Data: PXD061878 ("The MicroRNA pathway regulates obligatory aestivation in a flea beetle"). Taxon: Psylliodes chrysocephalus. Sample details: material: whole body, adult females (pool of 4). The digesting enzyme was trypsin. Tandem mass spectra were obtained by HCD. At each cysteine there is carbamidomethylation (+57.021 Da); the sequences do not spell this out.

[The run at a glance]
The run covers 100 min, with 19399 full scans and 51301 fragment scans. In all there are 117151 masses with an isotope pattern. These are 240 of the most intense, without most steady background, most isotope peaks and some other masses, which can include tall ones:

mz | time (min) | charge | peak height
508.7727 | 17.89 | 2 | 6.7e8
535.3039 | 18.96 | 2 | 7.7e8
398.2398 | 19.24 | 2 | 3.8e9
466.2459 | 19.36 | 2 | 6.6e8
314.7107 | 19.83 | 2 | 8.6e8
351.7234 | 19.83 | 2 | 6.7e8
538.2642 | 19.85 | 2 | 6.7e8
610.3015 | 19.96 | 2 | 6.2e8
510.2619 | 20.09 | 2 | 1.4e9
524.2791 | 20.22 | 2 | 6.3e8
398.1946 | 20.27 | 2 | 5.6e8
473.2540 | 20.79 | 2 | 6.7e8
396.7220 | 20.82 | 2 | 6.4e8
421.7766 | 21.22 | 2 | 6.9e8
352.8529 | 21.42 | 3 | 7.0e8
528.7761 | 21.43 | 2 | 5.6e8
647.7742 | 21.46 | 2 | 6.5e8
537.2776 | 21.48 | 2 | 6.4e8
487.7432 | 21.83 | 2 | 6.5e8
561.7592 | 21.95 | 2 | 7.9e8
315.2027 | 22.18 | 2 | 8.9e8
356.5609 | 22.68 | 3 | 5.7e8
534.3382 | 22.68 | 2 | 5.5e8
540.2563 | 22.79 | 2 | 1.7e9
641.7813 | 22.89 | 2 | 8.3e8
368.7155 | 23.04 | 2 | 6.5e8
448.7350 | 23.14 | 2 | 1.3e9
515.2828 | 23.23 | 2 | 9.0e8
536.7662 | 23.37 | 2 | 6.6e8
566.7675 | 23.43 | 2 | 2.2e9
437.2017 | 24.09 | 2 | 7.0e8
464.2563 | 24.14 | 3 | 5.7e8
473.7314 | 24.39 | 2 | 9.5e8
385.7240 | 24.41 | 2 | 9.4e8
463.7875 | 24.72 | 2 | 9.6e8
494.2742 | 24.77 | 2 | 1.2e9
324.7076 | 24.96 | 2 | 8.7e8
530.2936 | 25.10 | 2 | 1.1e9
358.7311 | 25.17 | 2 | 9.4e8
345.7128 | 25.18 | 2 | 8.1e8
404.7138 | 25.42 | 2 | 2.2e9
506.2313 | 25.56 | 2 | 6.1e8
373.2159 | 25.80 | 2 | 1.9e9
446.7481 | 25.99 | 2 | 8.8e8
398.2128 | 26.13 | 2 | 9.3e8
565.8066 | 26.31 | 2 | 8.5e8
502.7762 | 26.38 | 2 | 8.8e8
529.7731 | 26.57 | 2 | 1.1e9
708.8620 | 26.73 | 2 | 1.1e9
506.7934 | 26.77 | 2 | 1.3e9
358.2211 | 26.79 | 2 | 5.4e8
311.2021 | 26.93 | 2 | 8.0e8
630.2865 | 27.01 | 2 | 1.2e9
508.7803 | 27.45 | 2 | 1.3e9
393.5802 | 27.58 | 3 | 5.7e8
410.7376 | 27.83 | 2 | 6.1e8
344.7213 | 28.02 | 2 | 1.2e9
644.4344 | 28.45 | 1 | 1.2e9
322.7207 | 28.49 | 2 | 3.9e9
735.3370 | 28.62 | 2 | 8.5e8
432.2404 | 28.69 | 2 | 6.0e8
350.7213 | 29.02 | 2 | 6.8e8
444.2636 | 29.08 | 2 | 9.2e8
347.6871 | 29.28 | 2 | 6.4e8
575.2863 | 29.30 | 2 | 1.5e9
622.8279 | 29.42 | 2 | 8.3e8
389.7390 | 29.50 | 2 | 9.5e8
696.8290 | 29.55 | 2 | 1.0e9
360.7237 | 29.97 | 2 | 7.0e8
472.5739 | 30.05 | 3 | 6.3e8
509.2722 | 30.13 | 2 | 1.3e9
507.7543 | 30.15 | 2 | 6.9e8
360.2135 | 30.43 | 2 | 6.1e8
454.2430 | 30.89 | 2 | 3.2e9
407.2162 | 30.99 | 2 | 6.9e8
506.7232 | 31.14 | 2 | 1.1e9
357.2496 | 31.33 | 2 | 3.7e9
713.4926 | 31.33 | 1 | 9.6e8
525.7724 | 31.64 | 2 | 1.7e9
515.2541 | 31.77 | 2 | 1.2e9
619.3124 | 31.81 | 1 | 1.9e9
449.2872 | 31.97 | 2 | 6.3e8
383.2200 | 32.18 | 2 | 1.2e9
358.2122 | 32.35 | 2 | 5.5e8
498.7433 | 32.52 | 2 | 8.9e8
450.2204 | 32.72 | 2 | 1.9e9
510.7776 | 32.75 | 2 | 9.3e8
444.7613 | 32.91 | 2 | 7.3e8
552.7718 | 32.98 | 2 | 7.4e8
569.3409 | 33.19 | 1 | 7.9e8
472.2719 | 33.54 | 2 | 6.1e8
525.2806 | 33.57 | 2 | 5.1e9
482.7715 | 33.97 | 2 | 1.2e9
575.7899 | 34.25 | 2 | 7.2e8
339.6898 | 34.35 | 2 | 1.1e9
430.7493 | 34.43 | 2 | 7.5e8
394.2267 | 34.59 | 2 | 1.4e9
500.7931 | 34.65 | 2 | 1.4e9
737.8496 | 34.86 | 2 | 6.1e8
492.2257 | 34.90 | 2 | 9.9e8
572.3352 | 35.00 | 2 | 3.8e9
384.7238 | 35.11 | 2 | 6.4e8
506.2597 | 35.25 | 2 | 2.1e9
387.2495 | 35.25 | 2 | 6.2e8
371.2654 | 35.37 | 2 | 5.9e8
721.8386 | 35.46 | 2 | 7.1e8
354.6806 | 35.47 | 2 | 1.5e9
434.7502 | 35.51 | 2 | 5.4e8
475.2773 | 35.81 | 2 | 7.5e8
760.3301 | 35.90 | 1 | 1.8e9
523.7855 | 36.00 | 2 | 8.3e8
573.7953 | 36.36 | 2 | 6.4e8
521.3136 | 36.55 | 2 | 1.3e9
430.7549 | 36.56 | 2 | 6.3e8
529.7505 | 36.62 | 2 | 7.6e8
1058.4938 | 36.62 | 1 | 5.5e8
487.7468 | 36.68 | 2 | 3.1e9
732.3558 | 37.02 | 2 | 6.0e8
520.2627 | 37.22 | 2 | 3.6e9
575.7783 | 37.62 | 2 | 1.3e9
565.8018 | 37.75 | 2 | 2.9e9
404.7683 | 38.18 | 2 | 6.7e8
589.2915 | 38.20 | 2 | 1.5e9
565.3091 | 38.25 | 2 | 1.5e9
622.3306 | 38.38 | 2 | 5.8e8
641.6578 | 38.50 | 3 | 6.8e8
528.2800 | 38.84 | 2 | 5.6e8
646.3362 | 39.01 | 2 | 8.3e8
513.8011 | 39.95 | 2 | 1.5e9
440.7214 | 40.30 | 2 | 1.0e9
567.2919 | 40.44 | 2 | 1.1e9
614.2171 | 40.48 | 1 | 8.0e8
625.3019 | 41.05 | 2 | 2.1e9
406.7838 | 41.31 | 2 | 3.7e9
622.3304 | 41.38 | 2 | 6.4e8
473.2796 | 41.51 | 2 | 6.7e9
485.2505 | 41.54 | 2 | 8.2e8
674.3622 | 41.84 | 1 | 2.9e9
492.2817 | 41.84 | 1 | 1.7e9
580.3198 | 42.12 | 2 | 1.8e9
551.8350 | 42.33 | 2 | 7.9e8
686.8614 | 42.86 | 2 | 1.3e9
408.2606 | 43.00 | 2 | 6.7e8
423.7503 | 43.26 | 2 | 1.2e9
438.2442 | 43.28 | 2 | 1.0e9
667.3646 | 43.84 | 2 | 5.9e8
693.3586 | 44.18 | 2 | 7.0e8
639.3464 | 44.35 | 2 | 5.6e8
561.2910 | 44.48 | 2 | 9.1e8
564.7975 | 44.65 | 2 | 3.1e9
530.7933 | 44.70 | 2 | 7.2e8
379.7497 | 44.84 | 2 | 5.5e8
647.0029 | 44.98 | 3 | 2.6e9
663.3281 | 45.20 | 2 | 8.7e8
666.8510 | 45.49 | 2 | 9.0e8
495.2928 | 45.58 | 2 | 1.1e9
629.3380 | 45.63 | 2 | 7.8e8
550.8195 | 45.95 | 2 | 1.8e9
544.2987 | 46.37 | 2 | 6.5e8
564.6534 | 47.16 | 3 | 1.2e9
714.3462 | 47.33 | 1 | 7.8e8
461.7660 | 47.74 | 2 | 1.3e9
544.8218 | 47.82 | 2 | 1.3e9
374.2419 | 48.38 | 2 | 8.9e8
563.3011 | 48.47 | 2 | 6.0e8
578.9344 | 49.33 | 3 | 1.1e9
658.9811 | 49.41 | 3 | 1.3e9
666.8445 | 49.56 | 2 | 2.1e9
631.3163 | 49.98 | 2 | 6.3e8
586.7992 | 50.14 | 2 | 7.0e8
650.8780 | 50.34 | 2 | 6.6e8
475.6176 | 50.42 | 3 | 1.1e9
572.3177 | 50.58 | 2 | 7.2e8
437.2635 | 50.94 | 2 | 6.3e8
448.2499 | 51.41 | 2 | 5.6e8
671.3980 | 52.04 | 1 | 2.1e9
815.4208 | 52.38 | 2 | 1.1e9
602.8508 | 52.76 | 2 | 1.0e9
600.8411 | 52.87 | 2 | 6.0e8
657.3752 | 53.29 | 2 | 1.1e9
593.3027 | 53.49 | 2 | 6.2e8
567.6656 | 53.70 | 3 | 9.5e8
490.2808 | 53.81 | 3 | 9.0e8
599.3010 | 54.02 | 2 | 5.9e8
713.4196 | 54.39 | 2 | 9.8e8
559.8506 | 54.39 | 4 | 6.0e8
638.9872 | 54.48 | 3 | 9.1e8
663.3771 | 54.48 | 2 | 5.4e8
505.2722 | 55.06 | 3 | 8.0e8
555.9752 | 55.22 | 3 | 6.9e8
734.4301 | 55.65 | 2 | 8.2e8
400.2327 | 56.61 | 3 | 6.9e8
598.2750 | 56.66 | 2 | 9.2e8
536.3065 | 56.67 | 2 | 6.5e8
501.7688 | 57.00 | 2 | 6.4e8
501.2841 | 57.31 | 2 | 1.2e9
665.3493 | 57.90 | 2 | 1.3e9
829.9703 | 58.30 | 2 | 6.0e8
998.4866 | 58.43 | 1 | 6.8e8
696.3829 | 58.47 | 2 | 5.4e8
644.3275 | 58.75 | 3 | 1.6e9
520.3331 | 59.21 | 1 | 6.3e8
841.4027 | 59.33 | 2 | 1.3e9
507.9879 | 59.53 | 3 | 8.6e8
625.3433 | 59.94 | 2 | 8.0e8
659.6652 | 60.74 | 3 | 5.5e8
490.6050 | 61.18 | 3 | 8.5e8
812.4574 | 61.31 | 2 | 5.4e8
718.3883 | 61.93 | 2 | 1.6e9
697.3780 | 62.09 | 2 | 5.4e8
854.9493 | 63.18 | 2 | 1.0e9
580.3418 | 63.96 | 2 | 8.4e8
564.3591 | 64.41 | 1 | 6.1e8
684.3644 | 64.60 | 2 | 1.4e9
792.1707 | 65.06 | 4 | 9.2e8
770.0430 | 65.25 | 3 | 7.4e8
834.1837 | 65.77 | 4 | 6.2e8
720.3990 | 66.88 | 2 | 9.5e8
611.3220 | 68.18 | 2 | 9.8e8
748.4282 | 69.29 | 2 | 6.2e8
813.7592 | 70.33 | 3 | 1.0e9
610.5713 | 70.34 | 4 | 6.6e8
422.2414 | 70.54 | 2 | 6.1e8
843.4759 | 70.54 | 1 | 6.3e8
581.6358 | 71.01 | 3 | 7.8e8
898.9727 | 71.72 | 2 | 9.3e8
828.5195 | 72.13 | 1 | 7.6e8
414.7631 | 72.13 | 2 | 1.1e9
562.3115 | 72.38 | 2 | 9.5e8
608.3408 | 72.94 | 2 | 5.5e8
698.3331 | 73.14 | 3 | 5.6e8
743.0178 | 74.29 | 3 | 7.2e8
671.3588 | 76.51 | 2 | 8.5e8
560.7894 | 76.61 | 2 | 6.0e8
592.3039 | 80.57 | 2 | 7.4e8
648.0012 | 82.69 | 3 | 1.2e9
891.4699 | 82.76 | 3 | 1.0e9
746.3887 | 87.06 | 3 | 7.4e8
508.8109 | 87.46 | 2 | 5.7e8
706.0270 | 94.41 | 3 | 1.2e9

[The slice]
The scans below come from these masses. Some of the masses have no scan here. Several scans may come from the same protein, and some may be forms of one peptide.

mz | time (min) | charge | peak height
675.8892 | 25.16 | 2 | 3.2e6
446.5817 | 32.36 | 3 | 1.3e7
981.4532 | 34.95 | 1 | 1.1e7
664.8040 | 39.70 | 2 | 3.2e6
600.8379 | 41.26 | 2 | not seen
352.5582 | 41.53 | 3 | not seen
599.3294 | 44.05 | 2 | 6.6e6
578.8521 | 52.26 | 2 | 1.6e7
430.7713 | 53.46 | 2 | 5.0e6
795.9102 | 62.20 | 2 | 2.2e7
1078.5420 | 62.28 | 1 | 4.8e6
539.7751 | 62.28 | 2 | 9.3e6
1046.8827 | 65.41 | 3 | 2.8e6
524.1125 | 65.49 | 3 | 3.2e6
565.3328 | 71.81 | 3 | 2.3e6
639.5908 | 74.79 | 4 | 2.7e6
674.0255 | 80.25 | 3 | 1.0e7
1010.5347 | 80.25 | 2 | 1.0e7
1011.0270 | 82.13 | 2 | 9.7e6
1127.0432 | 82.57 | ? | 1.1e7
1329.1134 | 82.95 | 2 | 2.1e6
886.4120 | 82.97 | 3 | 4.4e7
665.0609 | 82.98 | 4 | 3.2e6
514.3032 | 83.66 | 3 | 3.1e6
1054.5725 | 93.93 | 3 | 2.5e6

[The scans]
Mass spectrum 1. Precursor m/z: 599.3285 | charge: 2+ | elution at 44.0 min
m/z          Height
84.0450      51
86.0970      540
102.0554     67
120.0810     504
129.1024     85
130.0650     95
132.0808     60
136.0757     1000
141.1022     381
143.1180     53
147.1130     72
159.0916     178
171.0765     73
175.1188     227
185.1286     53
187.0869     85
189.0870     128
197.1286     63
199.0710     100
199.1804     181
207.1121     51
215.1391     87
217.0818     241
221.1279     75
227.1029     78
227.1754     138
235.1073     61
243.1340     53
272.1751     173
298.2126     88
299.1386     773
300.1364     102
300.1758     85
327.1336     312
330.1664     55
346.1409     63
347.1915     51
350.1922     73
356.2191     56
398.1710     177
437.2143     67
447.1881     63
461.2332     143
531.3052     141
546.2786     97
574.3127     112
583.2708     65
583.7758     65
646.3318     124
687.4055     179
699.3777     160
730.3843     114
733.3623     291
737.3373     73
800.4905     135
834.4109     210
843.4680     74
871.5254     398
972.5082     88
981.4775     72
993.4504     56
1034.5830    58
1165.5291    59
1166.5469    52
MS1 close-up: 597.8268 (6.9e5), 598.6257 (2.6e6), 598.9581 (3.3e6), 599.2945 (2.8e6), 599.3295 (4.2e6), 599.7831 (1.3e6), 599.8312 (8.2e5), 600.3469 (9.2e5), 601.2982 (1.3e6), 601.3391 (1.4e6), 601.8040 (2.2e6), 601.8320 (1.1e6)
Peptide: YYALLINAEK (confidence 0.99)
Protein: Uncharacterized protein (PSYICH_LOCUS15502, A0A9P0DDX2)
Fragment annotation:
| m/z | ion |
|---|---|
| 84.05 | imm(E-H2O) |
| 86.10 | imm(L/I) |
| 102.06 | imm(E) |
| 129.10 | y1-H2O |
| 136.08 | imm(Y) |
| 147.11 | y1 |
| 185.13 | int AL |
| 199.18 | int LL-CO |
| 207.11 | int YA-CO |
| 227.18 | int LL |
| 235.11 | int YA |
| 298.21 | int ALL |
| 299.14 | a2 |
| 327.13 | b2 |
| 330.17 | y3-NH3 |
| 347.19 | y3 |
| 398.17 | b3 |
| 461.23 | y4 |
| 574.31 | y5 |
| 687.41 | y6 |
| 800.49 | y7 |
| 871.53 | y8 |
| 1034.58 | y9 |

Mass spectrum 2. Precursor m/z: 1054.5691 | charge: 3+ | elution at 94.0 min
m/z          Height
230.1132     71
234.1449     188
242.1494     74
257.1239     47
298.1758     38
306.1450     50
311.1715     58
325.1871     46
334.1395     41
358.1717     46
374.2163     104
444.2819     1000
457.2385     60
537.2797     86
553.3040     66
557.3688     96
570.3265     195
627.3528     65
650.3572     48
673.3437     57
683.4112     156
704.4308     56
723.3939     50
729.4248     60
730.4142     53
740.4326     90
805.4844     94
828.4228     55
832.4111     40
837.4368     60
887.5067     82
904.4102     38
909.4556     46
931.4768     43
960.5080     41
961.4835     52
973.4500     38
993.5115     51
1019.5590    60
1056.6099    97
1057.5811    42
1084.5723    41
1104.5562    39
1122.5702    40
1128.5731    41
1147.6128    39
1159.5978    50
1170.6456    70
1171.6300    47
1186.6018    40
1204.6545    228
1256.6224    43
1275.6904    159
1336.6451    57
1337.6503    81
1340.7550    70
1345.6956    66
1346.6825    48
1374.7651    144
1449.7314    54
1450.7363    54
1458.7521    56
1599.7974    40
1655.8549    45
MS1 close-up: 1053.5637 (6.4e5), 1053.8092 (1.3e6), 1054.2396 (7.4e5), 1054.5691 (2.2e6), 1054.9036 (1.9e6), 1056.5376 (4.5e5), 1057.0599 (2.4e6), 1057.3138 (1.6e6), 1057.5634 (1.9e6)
Peptide: ISGVNVIGFGTNWLQSIVAGQDVTFIPISK as its M+1 isotope (confidence 0.95); alternatively ISGVNVIGFGTNWLQ(+0.98)SIVAGQDVTFIPISK (confidence 0.05)
Either deamidation, or the instrument picked a heavier isotope.
Protein: Uncharacterized protein (PSYICH_LOCUS15502, A0A9P0DDX2)
Fragment annotation (best match):
| m/z | ion |
|---|---|
| 234.14 | y2 |
| 242.15 | int LQ |
| 257.12 | int AGQ |
| 298.18 | int PIS |
| 306.15 | int FGT |
| 358.17 | int SGVN |
| 444.28 | y4 |
| 553.30 | b6-NH3 |
| 557.37 | y5 |
| 570.33 | b6 |
| 683.41 | b7 |
| 704.43 | y6 |
| 723.39 | b8-NH3 |
| 740.43 | b8 |
| 805.48 | y7 |
| 887.51 | b9 |
| 1019.56 | y9 |
| 1159.60 | b12 |
| 1204.65 | y11 |
| 1275.69 | y12 |
| 1345.70 | b13 |
| 1374.77 | y13 |
| 1458.75 | b14 |
| 1655.85 | b16-H2O |

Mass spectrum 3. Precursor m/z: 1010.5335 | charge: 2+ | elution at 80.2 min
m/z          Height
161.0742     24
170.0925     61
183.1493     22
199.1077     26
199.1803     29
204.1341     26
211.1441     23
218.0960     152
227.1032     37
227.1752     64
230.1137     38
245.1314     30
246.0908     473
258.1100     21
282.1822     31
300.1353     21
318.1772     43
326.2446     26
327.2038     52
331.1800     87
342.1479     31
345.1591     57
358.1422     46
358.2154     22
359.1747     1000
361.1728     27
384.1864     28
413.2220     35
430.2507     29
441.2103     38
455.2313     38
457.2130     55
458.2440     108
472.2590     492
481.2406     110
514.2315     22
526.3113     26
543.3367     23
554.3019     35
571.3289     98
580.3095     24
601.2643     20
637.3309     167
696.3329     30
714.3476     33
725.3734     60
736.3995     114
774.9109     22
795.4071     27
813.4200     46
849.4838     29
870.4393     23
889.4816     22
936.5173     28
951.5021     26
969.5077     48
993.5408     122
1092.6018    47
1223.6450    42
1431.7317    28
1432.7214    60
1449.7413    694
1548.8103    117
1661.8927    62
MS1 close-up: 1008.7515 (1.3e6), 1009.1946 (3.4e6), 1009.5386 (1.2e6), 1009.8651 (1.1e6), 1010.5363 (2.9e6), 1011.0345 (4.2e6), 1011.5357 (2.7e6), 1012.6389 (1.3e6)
Peptide: NMIIVPEMVGSIVGVYNGK (confidence 0.99)
Protein: 40S ribosomal protein S15 (PSYICH_LOCUS1967, A0A9P0G803)
Fragment annotation:
| m/z | ion |
|---|---|
| 199.11 | int PE-CO |
| 199.18 | int II-CO |
| 204.13 | y2 |
| 218.10 | a2 |
| 227.10 | int PE |
| 227.18 | int II |
| 245.13 | int MI |
| 246.09 | b2 |
| 318.18 | y3 |
| 326.24 | int IIV |
| 331.18 | a3 |
| 342.15 | b3-NH3 |
| 358.14 | int PEM |
| 358.22 | int MII |
| 359.17 | b3 |
| 455.23 | b4-NH3 |
| 457.21 | int VPEM |
| 472.26 | b4 |
| 481.24 | y4 |
| 514.23 | int PEMVG |
| 543.34 | a5 |
| 554.30 | b5-NH3 |
| 571.33 | b5 |
| 580.31 | y5 |
| 601.26 | int PEMVGS |
| 637.33 | y6 |
| 725.37 | y14²⁺ |
| 736.40 | y7 |
| 774.91 | y15²⁺ |
| 849.48 | y8 |
| 936.52 | y9 |
| 993.54 | y10 |
| 1092.60 | y11 |
| 1223.65 | y12 |
| 1431.73 | y14-H2O |
| 1432.72 | y14-NH3 |
| 1449.74 | y14 |
| 1548.81 | y15 |
| 1661.89 | y16 |

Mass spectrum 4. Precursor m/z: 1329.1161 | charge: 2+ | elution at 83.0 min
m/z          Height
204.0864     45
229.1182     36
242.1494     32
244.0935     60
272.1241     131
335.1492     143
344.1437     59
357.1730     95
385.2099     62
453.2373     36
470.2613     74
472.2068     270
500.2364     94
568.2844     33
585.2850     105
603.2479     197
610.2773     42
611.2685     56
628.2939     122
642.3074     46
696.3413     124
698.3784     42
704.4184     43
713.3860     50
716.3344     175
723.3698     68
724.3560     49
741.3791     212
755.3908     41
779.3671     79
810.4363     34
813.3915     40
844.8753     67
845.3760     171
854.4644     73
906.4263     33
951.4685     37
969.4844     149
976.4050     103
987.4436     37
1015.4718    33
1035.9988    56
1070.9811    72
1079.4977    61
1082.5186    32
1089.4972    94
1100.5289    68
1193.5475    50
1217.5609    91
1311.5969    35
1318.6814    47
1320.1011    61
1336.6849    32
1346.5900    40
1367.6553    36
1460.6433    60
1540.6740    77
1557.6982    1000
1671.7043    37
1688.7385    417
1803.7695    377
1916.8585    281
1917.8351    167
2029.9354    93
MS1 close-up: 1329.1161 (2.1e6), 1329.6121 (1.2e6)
Peptide: GVDLDQLLDMPNEQLMELMHCR (confidence 0.99)
Protein: 40S ribosomal protein S15 (PSYICH_LOCUS1967, A0A9P0G803)
Fragment annotation:
| m/z | ion |
|---|---|
| 229.12 | int DL |
| 242.15 | int QL |
| 244.09 | int DQ |
| 272.12 | b3 |
| 335.15 | y2 |
| 344.14 | int DLD |
| 385.21 | b4 |
| 470.26 | int LDQL |
| 472.21 | y3 |
| 500.24 | b5 |
| 603.25 | y4 |
| 610.28 | b6-H2O |
| 611.27 | b6-NH3 |
| 628.29 | b6 |
| 713.39 | a7 |
| 716.33 | y5 |
| 723.37 | b7-H2O |
| 724.36 | b7-NH3 |
| 741.38 | b7 |
| 844.88 | y13²⁺ |
| 845.38 | y6 |
| 854.46 | b8 |
| 951.47 | b9-H2O |
| 969.48 | b9 |
| 976.41 | y7 |
| 1015.47 | y16²⁺ |
| 1070.98 | y17-NH3²⁺ |
| 1079.50 | y17²⁺ |
| 1082.52 | b10-H2O |
| 1089.50 | y8 |
| 1100.53 | b10 |
| 1193.55 | y19²⁺ |
| 1217.56 | y9 |
| 1320.10 | precursor-H2O²⁺ |
| 1346.59 | y10 |
| 1460.64 | y11 |
| 1540.67 | y12-NH3 |
| 1557.70 | y12 |
| 1671.70 | y13-NH3 |
| 1688.74 | y13 |
| 1803.77 | y14 |
| 1916.86 | y15 |
| 2029.94 | y16 |

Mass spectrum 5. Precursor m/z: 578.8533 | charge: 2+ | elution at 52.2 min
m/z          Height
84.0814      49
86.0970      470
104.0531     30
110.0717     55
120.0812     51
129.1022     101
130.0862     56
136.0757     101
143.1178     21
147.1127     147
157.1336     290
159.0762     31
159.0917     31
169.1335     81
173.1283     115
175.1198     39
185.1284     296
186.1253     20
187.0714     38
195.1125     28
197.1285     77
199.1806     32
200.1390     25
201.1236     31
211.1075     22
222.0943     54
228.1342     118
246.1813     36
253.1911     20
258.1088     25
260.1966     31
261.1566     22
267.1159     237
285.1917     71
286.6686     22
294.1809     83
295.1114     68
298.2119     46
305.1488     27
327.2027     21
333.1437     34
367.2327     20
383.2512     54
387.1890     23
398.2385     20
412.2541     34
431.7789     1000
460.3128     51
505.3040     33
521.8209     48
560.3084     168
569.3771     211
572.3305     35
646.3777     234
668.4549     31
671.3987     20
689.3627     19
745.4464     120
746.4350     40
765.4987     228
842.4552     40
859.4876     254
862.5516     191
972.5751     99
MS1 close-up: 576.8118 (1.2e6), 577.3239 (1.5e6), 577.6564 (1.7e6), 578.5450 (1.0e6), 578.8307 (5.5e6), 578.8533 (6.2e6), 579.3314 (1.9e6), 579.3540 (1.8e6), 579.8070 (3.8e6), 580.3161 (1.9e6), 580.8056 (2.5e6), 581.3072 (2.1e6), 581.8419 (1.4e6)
Peptide: ALINVGESLIK (confidence 0.99)
Protein: Uncharacterized protein (PSYICH_LOCUS15502, A0A9P0DDX2)
Fragment annotation:
| m/z | ion |
|---|---|
| 84.08 | imm(K-NH3) |
| 86.10 | imm(L/I) |
| 129.10 | y1-H2O |
| 130.09 | y1-NH3 |
| 147.11 | y1 |
| 157.13 | a2 |
| 185.13 | b2 |
| 260.20 | y2 |
| 286.67 | y5-NH3²⁺ |
| 298.21 | b3 |
| 327.20 | int INV |
| 387.19 | int GESL |
| 412.25 | b4 |
| 460.31 | y4 |
| 572.33 | y5-NH3 |
| 646.38 | y6 |
| 745.45 | y7 |
| 842.46 | y8-NH3 |
| 859.49 | y8 |
| 972.58 | y9 |

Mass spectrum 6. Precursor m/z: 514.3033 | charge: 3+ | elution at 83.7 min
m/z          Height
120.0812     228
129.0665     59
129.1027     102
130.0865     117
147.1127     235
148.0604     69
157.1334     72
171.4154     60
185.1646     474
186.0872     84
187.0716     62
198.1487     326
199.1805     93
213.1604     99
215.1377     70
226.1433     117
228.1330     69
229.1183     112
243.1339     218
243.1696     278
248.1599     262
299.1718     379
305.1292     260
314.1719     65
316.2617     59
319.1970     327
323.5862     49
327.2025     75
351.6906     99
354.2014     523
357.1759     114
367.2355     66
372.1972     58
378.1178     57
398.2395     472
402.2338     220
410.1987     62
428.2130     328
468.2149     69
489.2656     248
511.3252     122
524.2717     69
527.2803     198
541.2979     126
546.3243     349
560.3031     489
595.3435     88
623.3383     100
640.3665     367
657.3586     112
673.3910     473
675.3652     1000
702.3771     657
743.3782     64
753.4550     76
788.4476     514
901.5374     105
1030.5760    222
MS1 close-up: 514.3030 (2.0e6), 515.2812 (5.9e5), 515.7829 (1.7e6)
Peptide: VINALELLENLATK (confidence 0.99)
Protein: RILP-like protein homolog (PSYICH_LOCUS12096, A0A9P0D100)
Fragment annotation:
| m/z | ion |
|---|---|
| 129.10 | y1-H2O |
| 130.09 | y1-NH3 |
| 147.11 | y1 |
| 185.16 | a2 |
| 186.09 | int NA |
| 213.16 | b2 |
| 215.14 | int LE-CO |
| 228.13 | int IN |
| 243.13 | int LE |
| 248.16 | y2 |
| 299.17 | int INA |
| 314.17 | int ALE |
| 319.20 | y3 |
| 327.20 | b3 |
| 357.18 | int LEN |
| 398.24 | b4 |
| 428.21 | int NALE |
| 511.33 | b5 |
| 546.32 | y5 |
| 623.34 | b6-NH3 |
| 640.37 | b6 |
| 657.36 | y6-H2O |
| 675.37 | y6 |
| 753.46 | b7 |
| 788.45 | y7 |
| 901.54 | y8 |
| 1030.58 | y9 |

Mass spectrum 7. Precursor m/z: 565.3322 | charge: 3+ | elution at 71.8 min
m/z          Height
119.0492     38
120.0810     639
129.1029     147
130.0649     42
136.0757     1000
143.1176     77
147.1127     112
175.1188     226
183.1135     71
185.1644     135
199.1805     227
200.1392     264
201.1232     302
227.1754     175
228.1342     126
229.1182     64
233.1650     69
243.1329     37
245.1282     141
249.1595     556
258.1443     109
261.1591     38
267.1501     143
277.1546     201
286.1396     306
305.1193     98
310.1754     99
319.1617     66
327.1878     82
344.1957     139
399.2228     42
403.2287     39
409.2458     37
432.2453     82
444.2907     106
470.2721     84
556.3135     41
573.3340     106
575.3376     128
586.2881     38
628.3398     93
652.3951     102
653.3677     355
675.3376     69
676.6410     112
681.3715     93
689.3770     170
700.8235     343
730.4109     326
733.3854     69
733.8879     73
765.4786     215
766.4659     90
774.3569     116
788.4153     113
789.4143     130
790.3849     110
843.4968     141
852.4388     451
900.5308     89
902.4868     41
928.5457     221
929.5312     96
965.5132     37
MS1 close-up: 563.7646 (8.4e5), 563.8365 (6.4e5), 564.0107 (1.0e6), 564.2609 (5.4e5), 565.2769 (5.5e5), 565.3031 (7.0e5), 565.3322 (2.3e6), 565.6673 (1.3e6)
Peptide: LVRPWLYIPFVYK (confidence 0.99)
Protein: Cytochrome P450 (PSYICH_LOCUS1718, A0A9P0CJ85)
Fragment annotation:
| m/z | ion |
|---|---|
| 120.08 | imm(F) |
| 129.10 | y1-H2O |
| 136.08 | imm(Y) |
| 147.11 | y1 |
| 185.16 | a2 |
| 310.18 | y2 |
| 327.19 | y5²⁺ |
| 344.20 | int PFV |
| 409.25 | y3 |
| 556.31 | y4 |
| 652.40 | b5 |
| 653.37 | y5 |
| 765.48 | b6 |
| 928.55 | b7 |

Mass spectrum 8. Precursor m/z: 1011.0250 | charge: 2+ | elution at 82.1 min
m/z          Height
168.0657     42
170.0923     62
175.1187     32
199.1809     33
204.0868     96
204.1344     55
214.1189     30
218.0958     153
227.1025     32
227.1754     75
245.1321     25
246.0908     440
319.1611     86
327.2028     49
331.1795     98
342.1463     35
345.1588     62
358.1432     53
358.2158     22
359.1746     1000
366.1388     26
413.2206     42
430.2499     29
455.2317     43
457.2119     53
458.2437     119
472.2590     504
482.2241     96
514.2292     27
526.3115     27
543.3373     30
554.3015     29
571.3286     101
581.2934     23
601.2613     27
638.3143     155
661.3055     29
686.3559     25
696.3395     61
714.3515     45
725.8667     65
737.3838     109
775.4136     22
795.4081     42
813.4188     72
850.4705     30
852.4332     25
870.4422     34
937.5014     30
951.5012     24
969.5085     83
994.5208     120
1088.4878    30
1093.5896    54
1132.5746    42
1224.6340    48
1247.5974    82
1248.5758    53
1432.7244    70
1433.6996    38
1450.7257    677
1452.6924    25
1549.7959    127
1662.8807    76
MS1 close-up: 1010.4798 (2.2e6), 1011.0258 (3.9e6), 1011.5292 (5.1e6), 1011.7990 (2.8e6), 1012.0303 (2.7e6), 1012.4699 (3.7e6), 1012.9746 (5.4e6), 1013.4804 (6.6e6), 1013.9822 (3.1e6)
Compared with scan 3, the neutral mass is about 0.98 Da heavier. Recurring here: that scan's b2, b3, b4, b5 and y2. Shifted by that mass: that scan's y3 to 319.16, y4 to 482.22, y5 to 581.29, y6 to 638.31, y7 to 737.38.
Peptide: NMIIVPEMVGSIVGVYN(+0.98)GK (confidence 0.99)
Protein: 40S ribosomal protein S15 (PSYICH_LOCUS1967, A0A9P0G803)
Fragment annotation:
| m/z | ion |
|---|---|
| 199.18 | int II-CO |
| 204.13 | y2 |
| 218.10 | a2 |
| 227.10 | int PE |
| 227.18 | int II |
| 245.13 | int MI |
| 246.09 | b2 |
| 319.16 | y3 |
| 331.18 | a3 |
| 342.15 | b3-NH3 |
| 358.14 | int PEM |
| 358.22 | int MII |
| 359.17 | b3 |
| 455.23 | b4-NH3 |
| 457.21 | int VPEM |
| 472.26 | b4 |
| 482.22 | y4 |
| 554.30 | b5-NH3 |
| 571.33 | b5 |
| 581.29 | y5 |
| 601.26 | int PEMVGS |
| 638.31 | y6 |
| 725.87 | y14²⁺ |
| 737.38 | y7 |
| 850.47 | y8 |
| 937.50 | y9 |
| 994.52 | y10 |
| 1093.59 | y11 |
| 1224.63 | y12 |
| 1432.72 | y14-H2O |
| 1433.70 | y14-NH3 |
| 1450.73 | y14 |
| 1549.80 | y15 |
| 1662.88 | y16 |

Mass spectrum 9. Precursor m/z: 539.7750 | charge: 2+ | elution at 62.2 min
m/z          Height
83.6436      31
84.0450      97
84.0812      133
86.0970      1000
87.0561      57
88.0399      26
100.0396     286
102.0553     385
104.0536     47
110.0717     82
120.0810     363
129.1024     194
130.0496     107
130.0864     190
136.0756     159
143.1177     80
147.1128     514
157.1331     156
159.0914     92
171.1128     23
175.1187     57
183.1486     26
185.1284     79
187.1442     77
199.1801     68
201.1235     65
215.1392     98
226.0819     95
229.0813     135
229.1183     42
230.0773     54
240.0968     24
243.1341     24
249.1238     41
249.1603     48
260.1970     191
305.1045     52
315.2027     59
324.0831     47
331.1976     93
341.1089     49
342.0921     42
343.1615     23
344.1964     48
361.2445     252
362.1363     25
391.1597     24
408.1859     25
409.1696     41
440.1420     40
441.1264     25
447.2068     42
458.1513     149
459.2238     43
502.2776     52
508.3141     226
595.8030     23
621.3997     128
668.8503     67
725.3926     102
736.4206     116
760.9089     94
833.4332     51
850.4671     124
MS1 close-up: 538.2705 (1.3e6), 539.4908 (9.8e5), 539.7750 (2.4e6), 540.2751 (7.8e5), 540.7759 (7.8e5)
Peptide: (+42.01)-GENDLFTIK (confidence 0.99)
Protein: SET domain-containing protein (PSYICH_LOCUS5803, A0A9P0CRW8)
Fragment annotation:
| m/z | ion |
|---|---|
| 84.05 | imm(E-H2O) |
| 84.08 | imm(K-NH3) |
| 86.10 | imm(L/I) |
| 87.06 | imm(N) |
| 88.04 | imm(D) |
| 100.04 | b1 |
| 102.06 | imm(E) |
| 120.08 | imm(F) |
| 129.10 | y1-H2O |
| 130.09 | y1-NH3 |
| 147.11 | y1 |
| 187.14 | int TI-CO |
| 201.12 | int DL-CO |
| 215.14 | int TI |
| 229.08 | b2 |
| 229.12 | int DL |
| 230.08 | int ND |
| 249.12 | int FT |
| 260.20 | y2 |
| 343.16 | int NDL |
| 361.24 | y3 |
| 440.14 | b4-H2O |
| 441.13 | b4-NH3 |
| 458.15 | b4 |
| 508.31 | y4 |
| 621.40 | y5 |
| 736.42 | y6 |
| 833.43 | y7-NH3 |
| 850.47 | y7 |

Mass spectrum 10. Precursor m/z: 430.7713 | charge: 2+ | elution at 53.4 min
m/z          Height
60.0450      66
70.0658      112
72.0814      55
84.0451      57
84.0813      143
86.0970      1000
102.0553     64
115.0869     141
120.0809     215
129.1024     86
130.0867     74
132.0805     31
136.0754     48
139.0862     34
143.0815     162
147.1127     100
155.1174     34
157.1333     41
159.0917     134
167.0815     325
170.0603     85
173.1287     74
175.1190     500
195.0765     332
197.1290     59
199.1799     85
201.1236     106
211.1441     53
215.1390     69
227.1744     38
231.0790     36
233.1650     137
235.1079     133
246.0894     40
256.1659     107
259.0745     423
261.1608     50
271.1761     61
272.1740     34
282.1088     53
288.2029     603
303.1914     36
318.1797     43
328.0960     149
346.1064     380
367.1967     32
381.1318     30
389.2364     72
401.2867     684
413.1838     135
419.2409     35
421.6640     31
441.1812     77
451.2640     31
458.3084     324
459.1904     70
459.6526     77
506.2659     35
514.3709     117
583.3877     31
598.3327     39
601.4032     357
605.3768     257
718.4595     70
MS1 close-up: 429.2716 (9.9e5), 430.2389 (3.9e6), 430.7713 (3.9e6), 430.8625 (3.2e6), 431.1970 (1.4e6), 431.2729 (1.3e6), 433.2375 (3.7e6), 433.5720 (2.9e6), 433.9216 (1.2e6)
Peptide: AALFGILR (confidence 0.99)
Protein: a variant or close relative of Cytochrome P450 (PSYICH_LOCUS1718, A0A9P0CJ85)
Fragment annotation:
| m/z | ion |
|---|---|
| 86.10 | imm(L/I) |
| 115.09 | a2 |
| 120.08 | imm(F) |
| 143.08 | b2 |
| 175.12 | y1 |
| 199.18 | int IL-CO |
| 227.17 | int IL |
| 233.17 | int LF-CO |
| 256.17 | b3 |
| 261.16 | int LF |
| 271.18 | y2-NH3 |
| 288.20 | y2 |
| 303.19 | y5²⁺ |
| 318.18 | int LFG |
| 401.29 | y3 |
| 458.31 | y4 |
| 605.38 | y5 |
| 718.46 | y6 |

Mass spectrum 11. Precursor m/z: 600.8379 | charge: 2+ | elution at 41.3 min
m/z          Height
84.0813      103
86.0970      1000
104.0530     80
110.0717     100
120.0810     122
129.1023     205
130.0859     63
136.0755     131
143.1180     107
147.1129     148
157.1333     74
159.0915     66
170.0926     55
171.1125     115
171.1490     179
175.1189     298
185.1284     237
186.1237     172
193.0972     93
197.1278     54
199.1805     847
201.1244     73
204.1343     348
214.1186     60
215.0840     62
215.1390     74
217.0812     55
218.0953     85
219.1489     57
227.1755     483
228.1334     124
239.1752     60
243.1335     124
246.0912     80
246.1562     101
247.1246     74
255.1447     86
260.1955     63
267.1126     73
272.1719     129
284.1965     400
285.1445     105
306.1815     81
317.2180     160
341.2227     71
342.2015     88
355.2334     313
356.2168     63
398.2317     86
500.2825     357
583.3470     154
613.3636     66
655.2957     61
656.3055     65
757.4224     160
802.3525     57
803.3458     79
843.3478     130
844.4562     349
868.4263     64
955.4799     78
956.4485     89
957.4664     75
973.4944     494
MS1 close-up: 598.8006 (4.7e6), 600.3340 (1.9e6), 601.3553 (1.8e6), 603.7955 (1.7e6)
Peptide: LLESGSLPLDR as its M+1 isotope (confidence 0.99)
Protein: Deoxyribonuclease TATDN1 (PSYICH_LOCUS10682, A0A9P0CXC6)
Fragment annotation:
| m/z | ion |
|---|---|
| 86.10 | imm(L/I) |
| 175.12 | y1 |
| 199.18 | a2 |
| 201.12 | int SL |
| 215.14 | int LE-CO |
| 217.08 | int ES |
| 227.18 | b2 |
| 243.13 | int LE |
| 356.22 | b3 |
| 500.28 | y4 |
| 613.36 | y5 |
| 757.42 | y7 |
| 844.46 | y8 |
| 955.48 | y9-H2O |
| 973.49 | y9 |

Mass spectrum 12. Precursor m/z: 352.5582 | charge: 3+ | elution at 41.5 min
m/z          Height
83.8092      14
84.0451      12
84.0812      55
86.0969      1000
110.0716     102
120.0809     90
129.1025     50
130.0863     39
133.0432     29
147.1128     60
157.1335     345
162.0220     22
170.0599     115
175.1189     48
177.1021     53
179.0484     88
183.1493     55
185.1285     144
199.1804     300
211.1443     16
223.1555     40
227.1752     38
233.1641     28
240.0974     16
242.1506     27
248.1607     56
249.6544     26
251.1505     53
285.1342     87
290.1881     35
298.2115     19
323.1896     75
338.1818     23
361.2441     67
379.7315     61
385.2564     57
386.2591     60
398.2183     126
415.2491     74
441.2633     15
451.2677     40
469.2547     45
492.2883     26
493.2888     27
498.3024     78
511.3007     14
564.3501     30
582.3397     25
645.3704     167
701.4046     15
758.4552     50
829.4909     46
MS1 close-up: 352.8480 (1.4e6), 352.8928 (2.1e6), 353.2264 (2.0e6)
Peptide: LIALFHITK (confidence 0.99)
Protein: Uncharacterized protein (PSYICH_LOCUS15502, A0A9P0DDX2)
Fragment annotation:
| m/z | ion |
|---|---|
| 84.08 | imm(K-NH3) |
| 86.10 | imm(L/I) |
| 110.07 | imm(H) |
| 120.08 | imm(F) |
| 129.10 | y1-H2O |
| 130.09 | y1-NH3 |
| 147.11 | y1 |
| 157.13 | int IA-CO |
| 185.13 | int IA |
| 199.18 | a2 |
| 223.16 | int HI-CO |
| 227.18 | b2 |
| 248.16 | y2 |
| 249.65 | y4²⁺ |
| 251.15 | int HI |
| 285.13 | int FH |
| 298.21 | b3 |
| 323.19 | y5²⁺ |
| 361.24 | y3 |
| 379.73 | y6²⁺ |
| 398.22 | int LFH |
| 415.25 | y7²⁺ |
| 469.25 | int ALFH |
| 498.30 | y4 |
| 511.30 | int LFHI |
| 645.37 | y5 |
| 758.46 | y6 |
| 829.49 | y7 |

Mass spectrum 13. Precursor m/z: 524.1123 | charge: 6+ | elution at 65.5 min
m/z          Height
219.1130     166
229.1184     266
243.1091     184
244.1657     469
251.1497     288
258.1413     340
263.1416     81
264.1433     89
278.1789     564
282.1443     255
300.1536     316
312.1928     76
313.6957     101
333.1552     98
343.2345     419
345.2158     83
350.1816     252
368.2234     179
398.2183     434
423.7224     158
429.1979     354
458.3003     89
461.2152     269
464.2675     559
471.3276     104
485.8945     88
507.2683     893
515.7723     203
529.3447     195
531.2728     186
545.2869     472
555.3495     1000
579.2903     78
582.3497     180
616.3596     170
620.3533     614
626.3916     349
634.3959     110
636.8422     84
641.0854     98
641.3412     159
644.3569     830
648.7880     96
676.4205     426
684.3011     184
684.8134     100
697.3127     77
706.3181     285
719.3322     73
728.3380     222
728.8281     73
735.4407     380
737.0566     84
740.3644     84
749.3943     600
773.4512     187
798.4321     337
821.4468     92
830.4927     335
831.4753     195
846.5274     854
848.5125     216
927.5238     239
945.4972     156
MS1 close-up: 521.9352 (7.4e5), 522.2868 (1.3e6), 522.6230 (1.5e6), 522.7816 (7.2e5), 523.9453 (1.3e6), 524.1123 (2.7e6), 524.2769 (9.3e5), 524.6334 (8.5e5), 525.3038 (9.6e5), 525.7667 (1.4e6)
Peptide: AFNQVEIKPEMIGHYLGEFSLTYKPVK as its M+1 isotope (confidence 0.90)
Protein: 40S ribosomal protein S15 (PSYICH_LOCUS1967, A0A9P0G803)
Fragment annotation:
| m/z | ion |
|---|---|
| 219.11 | b2 |
| 333.16 | b3 |
| 343.23 | y3 |
| 368.22 | y6²⁺ |
| 461.22 | b4 |
| 471.33 | y4 |
| 634.40 | y5 |
| 735.44 | y6 |
| 737.06 | y19³⁺ |

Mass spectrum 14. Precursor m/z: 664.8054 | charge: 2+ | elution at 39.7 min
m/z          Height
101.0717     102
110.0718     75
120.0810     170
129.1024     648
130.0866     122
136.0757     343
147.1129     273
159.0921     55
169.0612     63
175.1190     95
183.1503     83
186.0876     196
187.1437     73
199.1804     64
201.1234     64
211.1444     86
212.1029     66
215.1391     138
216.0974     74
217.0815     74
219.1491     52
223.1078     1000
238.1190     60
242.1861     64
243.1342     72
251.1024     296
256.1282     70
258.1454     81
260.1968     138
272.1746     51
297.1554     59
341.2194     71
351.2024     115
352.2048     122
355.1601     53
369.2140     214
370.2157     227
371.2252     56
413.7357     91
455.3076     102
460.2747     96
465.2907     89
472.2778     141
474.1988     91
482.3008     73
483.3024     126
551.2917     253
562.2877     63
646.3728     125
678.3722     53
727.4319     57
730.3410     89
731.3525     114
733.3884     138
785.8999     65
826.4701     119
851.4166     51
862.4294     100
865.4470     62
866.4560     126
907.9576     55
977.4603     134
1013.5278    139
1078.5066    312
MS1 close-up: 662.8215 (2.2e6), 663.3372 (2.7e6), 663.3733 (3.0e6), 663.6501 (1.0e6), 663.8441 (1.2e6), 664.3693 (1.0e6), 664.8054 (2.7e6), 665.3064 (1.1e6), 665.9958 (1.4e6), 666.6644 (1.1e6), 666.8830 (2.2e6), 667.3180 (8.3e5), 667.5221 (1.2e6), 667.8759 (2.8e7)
Peptide: SYTDESWAELK (confidence 0.99)
Protein: Deoxyribonuclease TATDN1 (PSYICH_LOCUS10682, A0A9P0CXC6)
Fragment annotation:
| m/z | ion |
|---|---|
| 129.10 | y1-H2O |
| 130.09 | y1-NH3 |
| 136.08 | imm(Y) |
| 147.11 | y1 |
| 159.09 | imm(W) |
| 223.11 | a2 |
| 242.19 | y2-H2O |
| 251.10 | b2 |
| 260.20 | y2 |
| 371.23 | y3-H2O |
| 460.27 | y4 |
| 474.20 | int ESWA |
| 733.39 | y6 |
| 862.43 | y7 |
| 977.46 | y8 |
| 1078.51 | y9 |

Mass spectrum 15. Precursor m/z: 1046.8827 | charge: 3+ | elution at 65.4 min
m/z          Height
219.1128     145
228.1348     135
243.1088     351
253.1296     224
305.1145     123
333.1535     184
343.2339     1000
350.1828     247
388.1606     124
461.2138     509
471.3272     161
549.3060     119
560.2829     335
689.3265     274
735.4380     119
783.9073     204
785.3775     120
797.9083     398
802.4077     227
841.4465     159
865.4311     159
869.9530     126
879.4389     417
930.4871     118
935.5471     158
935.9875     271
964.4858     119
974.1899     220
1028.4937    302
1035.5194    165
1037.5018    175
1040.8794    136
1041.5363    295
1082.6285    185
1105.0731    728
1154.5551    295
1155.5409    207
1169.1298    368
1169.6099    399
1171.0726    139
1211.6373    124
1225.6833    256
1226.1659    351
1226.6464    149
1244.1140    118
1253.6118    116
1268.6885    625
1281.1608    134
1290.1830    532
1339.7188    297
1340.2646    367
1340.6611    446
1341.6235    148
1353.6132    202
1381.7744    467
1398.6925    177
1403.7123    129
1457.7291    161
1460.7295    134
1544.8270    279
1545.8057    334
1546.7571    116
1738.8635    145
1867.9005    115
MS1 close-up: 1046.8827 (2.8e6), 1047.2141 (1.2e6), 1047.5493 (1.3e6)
Peptide: AFNQVEIKPEMIGHYLGEFSLTYKPVK (confidence 0.99)
Protein: 40S ribosomal protein S15 (PSYICH_LOCUS1967, A0A9P0G803)
Fragment annotation:
| m/z | ion |
|---|---|
| 219.11 | b2 |
| 228.13 | int QV |
| 243.11 | int NQ |
| 333.15 | b3 |
| 343.23 | y3 |
| 461.21 | b4 |
| 471.33 | y4 |
| 560.28 | b5 |
| 689.33 | b6 |
| 735.44 | y6 |
| 785.38 | b7-NH3 |
| 797.91 | b14²⁺ |
| 802.41 | b7 |
| 841.45 | y14²⁺ |
| 869.95 | y15²⁺ |
| 879.44 | b15²⁺ |
| 930.49 | b8 |
| 935.55 | y8 |
| 935.99 | b16²⁺ |
| 964.49 | b17²⁺ |
| 1040.88 | precursor-H2O³⁺ |
| 1082.63 | y9 |
| 1105.07 | y19²⁺ |
| 1169.13 | y20²⁺ |
| 1225.68 | y21²⁺ |
| 1244.11 | b22-H2O²⁺ |
| 1268.69 | y11 |
| 1281.16 | y22-H2O²⁺ |
| 1290.18 | y22²⁺ |
| 1339.72 | y23²⁺ |
| 1381.77 | y12 |
| 1398.69 | b24²⁺ |
| 1457.73 | b13 |
| 1544.83 | y13 |

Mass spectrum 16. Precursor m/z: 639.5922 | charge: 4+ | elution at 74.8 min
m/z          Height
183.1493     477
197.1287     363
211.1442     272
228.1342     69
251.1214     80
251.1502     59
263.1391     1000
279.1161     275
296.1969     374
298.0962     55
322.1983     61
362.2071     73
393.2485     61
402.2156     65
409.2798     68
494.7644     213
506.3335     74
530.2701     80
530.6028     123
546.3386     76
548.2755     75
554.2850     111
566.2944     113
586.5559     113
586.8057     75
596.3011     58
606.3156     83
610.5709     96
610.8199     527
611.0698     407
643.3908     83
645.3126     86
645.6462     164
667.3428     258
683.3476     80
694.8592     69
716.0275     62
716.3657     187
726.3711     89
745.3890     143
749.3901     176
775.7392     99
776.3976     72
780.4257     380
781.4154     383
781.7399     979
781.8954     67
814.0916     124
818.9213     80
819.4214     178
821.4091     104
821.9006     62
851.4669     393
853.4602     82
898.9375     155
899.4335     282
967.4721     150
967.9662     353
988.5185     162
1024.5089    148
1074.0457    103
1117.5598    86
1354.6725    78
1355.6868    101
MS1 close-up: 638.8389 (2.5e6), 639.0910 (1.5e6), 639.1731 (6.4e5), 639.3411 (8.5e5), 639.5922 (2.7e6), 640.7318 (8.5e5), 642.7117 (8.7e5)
Peptide: LPPVVIHCFTGTLEHALTYLDR as its M+3 isotope (confidence 0.99)
Protein: Deoxyribonuclease TATDN1 (PSYICH_LOCUS10682, A0A9P0CXC6)
Fragment annotation:
| m/z | ion |
|---|---|
| 183.15 | a2 |
| 211.14 | b2 |
| 296.20 | int PVV |
| 393.25 | int PPVV |
| 409.28 | int PVVI |
| 494.76 | y8²⁺ |
| 506.33 | b5 |
| 546.34 | int PVVIH |
| 548.28 | y4-H2O |
| 566.29 | y4 |
| 610.57 | y21⁴⁺ |
| 610.82 | y21⁴⁺ isotope |
| 611.07 | y21⁴⁺ 2nd isotope |
| 643.39 | int PPVVIH |
| 645.31 | y16³⁺ |
| 645.65 | y16³⁺ isotope |
| 667.34 | y5 |
| 694.86 | y12²⁺ |
| 716.03 | y18³⁺ |
| 716.37 | y18³⁺ isotope |
| 745.39 | y13²⁺ |
| 780.43 | y6 |
| 818.92 | y14²⁺ |
| 819.42 | y14²⁺ isotope |
| 851.47 | y7 |
| 898.94 | y15²⁺ |
| 899.43 | y15²⁺ isotope |
| 967.47 | y16²⁺ |
| 967.97 | y16²⁺ isotope |
| 988.52 | y8 |
| 1117.56 | y9 |

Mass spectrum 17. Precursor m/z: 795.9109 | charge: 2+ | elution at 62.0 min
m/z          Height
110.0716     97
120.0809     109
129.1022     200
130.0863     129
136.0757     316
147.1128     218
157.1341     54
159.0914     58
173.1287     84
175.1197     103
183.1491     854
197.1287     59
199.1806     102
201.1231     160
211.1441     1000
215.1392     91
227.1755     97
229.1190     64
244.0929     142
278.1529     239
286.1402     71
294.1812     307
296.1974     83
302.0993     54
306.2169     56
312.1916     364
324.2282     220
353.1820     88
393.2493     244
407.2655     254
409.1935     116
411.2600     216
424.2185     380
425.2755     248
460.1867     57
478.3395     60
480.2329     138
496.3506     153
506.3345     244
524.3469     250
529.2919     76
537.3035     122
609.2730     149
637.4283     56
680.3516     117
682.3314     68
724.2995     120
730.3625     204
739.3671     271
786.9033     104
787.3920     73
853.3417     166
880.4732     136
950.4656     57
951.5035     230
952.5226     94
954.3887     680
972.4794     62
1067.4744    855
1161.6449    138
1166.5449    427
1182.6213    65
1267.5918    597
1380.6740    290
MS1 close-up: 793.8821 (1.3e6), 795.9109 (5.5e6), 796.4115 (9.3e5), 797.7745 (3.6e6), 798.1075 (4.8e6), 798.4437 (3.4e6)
Peptide: LPLTVLTEDEAMMK (confidence 0.99)
Protein: Uncharacterized protein (PSYICH_LOCUS10269, A0A9P0D2E7)
Fragment annotation:
| m/z | ion |
|---|---|
| 129.10 | y1-H2O |
| 130.09 | y1-NH3 |
| 147.11 | y1 |
| 173.13 | int TV-CO |
| 183.15 | a2 |
| 197.13 | int LT-H2O |
| 201.12 | int TV |
| 211.14 | b2 |
| 215.14 | int LT |
| 278.15 | y2 |
| 294.18 | int PLT-H2O |
| 306.22 | b3-H2O |
| 312.19 | int PLT |
| 324.23 | b3 |
| 407.27 | b4-H2O |
| 409.19 | y3 |
| 411.26 | int PLTV |
| 425.28 | b4 |
| 480.23 | y4 |
| 496.35 | a5 |
| 506.33 | b5-H2O |
| 524.35 | b5 |
| 609.27 | y5 |
| 637.43 | b6 |
| 682.33 | y12-NH3²⁺ |
| 724.30 | y6 |
| 730.36 | y13-H2O²⁺ |
| 739.37 | y13²⁺ |
| 786.90 | precursor-H2O²⁺ |
| 787.39 | precursor-NH3²⁺ |
| 853.34 | y7 |
| 954.39 | y8 |
| 1067.47 | y9 |
| 1166.54 | y10 |
| 1182.62 | b11 |
| 1267.59 | y11 |
| 1380.67 | y12 |
Apparently also in the isolation window: QHQQGNQTSTNPIASIFAWTR, 3+, precursor 795.73. Ions: y1 175.12, y5 680.35, y7 880.47, y8 951.50, y10 1161.64

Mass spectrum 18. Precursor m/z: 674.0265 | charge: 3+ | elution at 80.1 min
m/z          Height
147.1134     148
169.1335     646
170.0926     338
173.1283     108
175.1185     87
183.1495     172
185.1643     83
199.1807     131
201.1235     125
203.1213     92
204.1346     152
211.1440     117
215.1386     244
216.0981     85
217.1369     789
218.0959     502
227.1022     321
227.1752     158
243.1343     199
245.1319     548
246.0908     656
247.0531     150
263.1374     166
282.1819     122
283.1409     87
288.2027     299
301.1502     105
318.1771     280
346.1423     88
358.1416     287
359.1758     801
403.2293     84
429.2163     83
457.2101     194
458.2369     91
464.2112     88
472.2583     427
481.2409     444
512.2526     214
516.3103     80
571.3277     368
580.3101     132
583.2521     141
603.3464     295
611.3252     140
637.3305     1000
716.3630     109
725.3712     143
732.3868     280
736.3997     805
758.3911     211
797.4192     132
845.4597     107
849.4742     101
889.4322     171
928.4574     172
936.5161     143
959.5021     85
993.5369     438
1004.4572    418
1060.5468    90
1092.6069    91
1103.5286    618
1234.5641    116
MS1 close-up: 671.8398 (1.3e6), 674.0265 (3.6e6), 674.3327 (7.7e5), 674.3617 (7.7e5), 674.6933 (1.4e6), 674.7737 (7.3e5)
The same neutral mass as scan 3, at another charge and at about the same time. Shared peaks include that scan's y4, y5, y6, y7, y9, y10, y11 and y14²⁺.
Peptide: NMIIVPEMVGSIVGVYNGK (confidence 0.99)
Protein: 40S ribosomal protein S15 (PSYICH_LOCUS1967, A0A9P0G803)
Fragment annotation:
| m/z | ion |
|---|---|
| 147.11 | y1 |
| 173.13 | int SI-CO |
| 199.18 | int II-CO |
| 201.12 | int SI |
| 204.13 | y2 |
| 217.14 | int MI-CO |
| 218.10 | a2 |
| 227.10 | int PE |
| 227.18 | int II |
| 245.13 | int MI |
| 246.09 | b2 |
| 263.14 | int VY |
| 301.15 | y3-NH3 |
| 318.18 | y3 |
| 358.14 | int PEM |
| 359.18 | b3 |
| 457.21 | int VPEM |
| 464.21 | y4-NH3 |
| 472.26 | b4 |
| 481.24 | y4 |
| 571.33 | b5 |
| 580.31 | y5 |
| 637.33 | y6 |
| 716.36 | y14-H2O²⁺ |
| 725.37 | y14²⁺ |
| 736.40 | y7 |
| 797.42 | b7 |
| 928.46 | b8 |
| 936.52 | y9 |
| 993.54 | y10 |
| 1092.61 | y11 |

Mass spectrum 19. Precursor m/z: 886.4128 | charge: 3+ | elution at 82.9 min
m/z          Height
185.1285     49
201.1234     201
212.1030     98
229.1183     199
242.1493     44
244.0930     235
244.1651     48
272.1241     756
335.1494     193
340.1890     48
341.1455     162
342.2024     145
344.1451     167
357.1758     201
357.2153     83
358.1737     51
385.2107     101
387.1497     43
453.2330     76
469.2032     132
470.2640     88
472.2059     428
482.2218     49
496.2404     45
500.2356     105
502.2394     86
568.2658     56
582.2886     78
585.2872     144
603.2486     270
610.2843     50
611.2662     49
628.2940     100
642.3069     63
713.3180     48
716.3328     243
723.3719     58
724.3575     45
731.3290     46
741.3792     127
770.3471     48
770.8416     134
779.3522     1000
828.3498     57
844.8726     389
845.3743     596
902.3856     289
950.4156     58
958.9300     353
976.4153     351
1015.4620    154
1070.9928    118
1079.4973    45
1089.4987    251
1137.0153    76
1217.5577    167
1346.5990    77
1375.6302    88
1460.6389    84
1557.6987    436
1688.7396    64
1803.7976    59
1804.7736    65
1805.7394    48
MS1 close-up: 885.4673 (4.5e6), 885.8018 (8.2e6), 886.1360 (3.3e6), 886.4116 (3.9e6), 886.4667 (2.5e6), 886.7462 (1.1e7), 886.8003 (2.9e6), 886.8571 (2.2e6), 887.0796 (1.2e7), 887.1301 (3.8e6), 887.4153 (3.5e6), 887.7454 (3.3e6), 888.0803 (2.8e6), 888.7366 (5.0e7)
Same neutral mass as scan 4, at another charge and at about the same time. The peaks in common include scan 4's y9, y10, y11, y12, y13, y13²⁺, y16²⁺ and y17²⁺.
Peptide: GVDLDQLLDMPNEQLMELMHCR (confidence 0.99)
Protein: 40S ribosomal protein S15 (PSYICH_LOCUS1967, A0A9P0G803)
Fragment annotation:
| m/z | ion |
|---|---|
| 201.12 | int DL-CO |
| 212.10 | int PN |
| 229.12 | int DL |
| 242.15 | int QL |
| 244.09 | int DQ |
| 272.12 | b3 |
| 335.15 | y2 |
| 341.15 | int PNE |
| 342.20 | int LLD |
| 344.15 | int DLD |
| 357.18 | int LDQ |
| 357.22 | a4 |
| 385.21 | b4 |
| 469.20 | int PNEQ |
| 470.26 | int LDQL |
| 472.21 | y3 |
| 482.22 | b5-H2O |
| 500.24 | b5 |
| 582.29 | int PNEQL |
| 603.25 | y4 |
| 610.28 | b6-H2O |
| 611.27 | b6-NH3 |
| 628.29 | b6 |
| 716.33 | y5 |
| 723.37 | b7-H2O |
| 724.36 | b7-NH3 |
| 741.38 | b7 |
| 770.35 | y12-H2O²⁺ |
| 770.84 | y12-NH3²⁺ |
| 779.35 | y12²⁺ |
| 828.35 | y6-NH3 |
| 844.87 | y13²⁺ |
| 845.37 | y6 |
| 902.39 | y14²⁺ |
| 950.42 | y15-NH3²⁺ |
| 958.93 | y15²⁺ |
| 976.42 | y7 |
| 1015.46 | y16²⁺ |
| 1070.99 | y17-NH3²⁺ |
| 1079.50 | y17²⁺ |
| 1089.50 | y8 |
| 1137.02 | y18²⁺ |
| 1217.56 | y9 |
| 1346.60 | y10 |
| 1460.64 | y11 |
| 1557.70 | y12 |
| 1688.74 | y13 |

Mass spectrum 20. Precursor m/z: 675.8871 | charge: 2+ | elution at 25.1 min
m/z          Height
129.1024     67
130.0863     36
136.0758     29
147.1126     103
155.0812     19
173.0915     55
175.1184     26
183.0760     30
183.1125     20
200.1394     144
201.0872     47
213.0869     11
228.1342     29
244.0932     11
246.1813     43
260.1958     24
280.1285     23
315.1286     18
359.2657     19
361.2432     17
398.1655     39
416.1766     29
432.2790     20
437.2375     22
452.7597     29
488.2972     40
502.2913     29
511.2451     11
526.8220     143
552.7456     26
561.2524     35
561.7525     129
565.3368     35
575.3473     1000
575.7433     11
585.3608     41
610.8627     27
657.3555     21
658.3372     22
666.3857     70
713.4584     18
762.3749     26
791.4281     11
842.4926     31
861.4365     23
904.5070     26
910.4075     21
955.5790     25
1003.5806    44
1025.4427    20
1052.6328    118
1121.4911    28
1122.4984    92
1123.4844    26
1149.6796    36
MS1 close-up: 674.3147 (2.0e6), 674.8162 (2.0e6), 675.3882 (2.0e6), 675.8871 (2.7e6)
Peptide: EAPPLEKPEIVK as its M+1 isotope (confidence 0.99)
Protein: 40S ribosomal protein S15 (PSYICH_LOCUS1967, A0A9P0G803)
Fragment annotation:
| m/z | ion |
|---|---|
| 129.10 | y1-H2O |
| 130.09 | y1-NH3 |
| 147.11 | y1 |
| 173.09 | a2 |
| 183.08 | b2-H2O |
| 201.09 | b2 |
| 246.18 | y2 |
| 280.13 | b3-H2O |
| 359.27 | y3 |
| 437.24 | int PPLE |
| 526.82 | y9²⁺ |
| 565.34 | int PPLEK |
| 575.35 | y10²⁺ |
| 585.36 | y5 |
| 610.86 | y11²⁺ |
| 666.39 | precursor-H2O²⁺ |
| 713.46 | y6 |
| 842.49 | y7 |
| 955.58 | y8 |
| 1052.63 | y9 |
| 1149.68 | y10 |

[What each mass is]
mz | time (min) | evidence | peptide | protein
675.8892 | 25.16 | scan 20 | EAPPLEKPEIVK as its M+1 isotope | 40S ribosomal protein S15 (A0A9P0G803)
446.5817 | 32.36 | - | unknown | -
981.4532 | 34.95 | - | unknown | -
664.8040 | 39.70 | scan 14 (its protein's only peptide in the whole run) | SYTDESWAELK | Deoxyribonuclease TATDN1 (A0A9P0CXC6) (rests on one peptide)
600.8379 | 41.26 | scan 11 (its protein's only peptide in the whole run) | LLESGSLPLDR as its M+1 isotope | Deoxyribonuclease TATDN1 (A0A9P0CXC6) (rests on one peptide)
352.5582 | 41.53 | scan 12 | LIALFHITK | Uncharacterized protein (A0A9P0DDX2)
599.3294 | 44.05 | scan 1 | YYALLINAEK | Uncharacterized protein (A0A9P0DDX2)
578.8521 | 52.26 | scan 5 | ALINVGESLIK | Uncharacterized protein (A0A9P0DDX2)
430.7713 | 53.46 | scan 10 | AALFGILR | a variant or close relative of Cytochrome P450 (A0A9P0CJ85)
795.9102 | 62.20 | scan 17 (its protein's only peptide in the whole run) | LPLTVLTEDEAMMK | Uncharacterized protein (A0A9P0D2E7) (rests on one peptide)
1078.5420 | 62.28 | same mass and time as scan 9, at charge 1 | (+42.01)-GENDLFTIK | SET domain-containing protein (A0A9P0CRW8)
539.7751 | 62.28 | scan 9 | (+42.01)-GENDLFTIK | SET domain-containing protein (A0A9P0CRW8)
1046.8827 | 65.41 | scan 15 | AFNQVEIKPEMIGHYLGEFSLTYKPVK | 40S ribosomal protein S15 (A0A9P0G803)
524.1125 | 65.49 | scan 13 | AFNQVEIKPEMIGHYLGEFSLTYKPVK as its M+1 isotope | 40S ribosomal protein S15 (A0A9P0G803)
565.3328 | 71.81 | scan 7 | LVRPWLYIPFVYK | Cytochrome P450 (A0A9P0CJ85)
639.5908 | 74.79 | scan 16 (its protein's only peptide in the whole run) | LPPVVIHCFTGTLEHALTYLDR as its M+3 isotope | Deoxyribonuclease TATDN1 (A0A9P0CXC6) (rests on one peptide)
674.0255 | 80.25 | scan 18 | NMIIVPEMVGSIVGVYNGK | 40S ribosomal protein S15 (A0A9P0G803)
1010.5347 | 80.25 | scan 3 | NMIIVPEMVGSIVGVYNGK | 40S ribosomal protein S15 (A0A9P0G803)
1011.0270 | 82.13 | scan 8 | NMIIVPEMVGSIVGVYN(+0.98)GK | 40S ribosomal protein S15 (A0A9P0G803)
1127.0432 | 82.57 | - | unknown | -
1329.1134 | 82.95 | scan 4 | GVDLDQLLDMPNEQLMELMHCR | 40S ribosomal protein S15 (A0A9P0G803)
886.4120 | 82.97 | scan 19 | GVDLDQLLDMPNEQLMELMHCR | 40S ribosomal protein S15 (A0A9P0G803)
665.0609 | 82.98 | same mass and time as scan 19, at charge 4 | GVDLDQLLDMPNEQLMELMHCR | 40S ribosomal protein S15 (A0A9P0G803)
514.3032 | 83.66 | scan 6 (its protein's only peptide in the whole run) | VINALELLENLATK | RILP-like protein homolog (A0A9P0D100) (rests on one peptide)
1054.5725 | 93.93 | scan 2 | ISGVNVIGFGTNWLQSIVAGQDVTFIPISK as its M+1 isotope | Uncharacterized protein (A0A9P0DDX2)

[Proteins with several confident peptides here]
- Scans 1, 2, 5 and 12: 4 peptides of Uncharacterized protein (PSYICH_LOCUS15502, A0A9P0DDX2). These scans cover residues 99-128, 153-163, 185-194 and 221-229 of its 245 residues.
- Scans 3, 4, 8, 13, 15, 18, 19 and 20: 4 peptides of 40S ribosomal protein S15 (PSYICH_LOCUS1967, A0A9P0G803). These scans cover residues 22-43, 69-80 and 85-130 of its 148 residues.
- Scans 7 and 10: 2 peptides of Cytochrome P450 (PSYICH_LOCUS1718, A0A9P0CJ85) or of its close relatives.
- Scans 11, 14 and 16: 3 peptides of Deoxyribonuclease TATDN1 (PSYICH_LOCUS10682, A0A9P0CXC6). These scans cover residues 92-102, 170-191 and 213-223 of its 305 residues.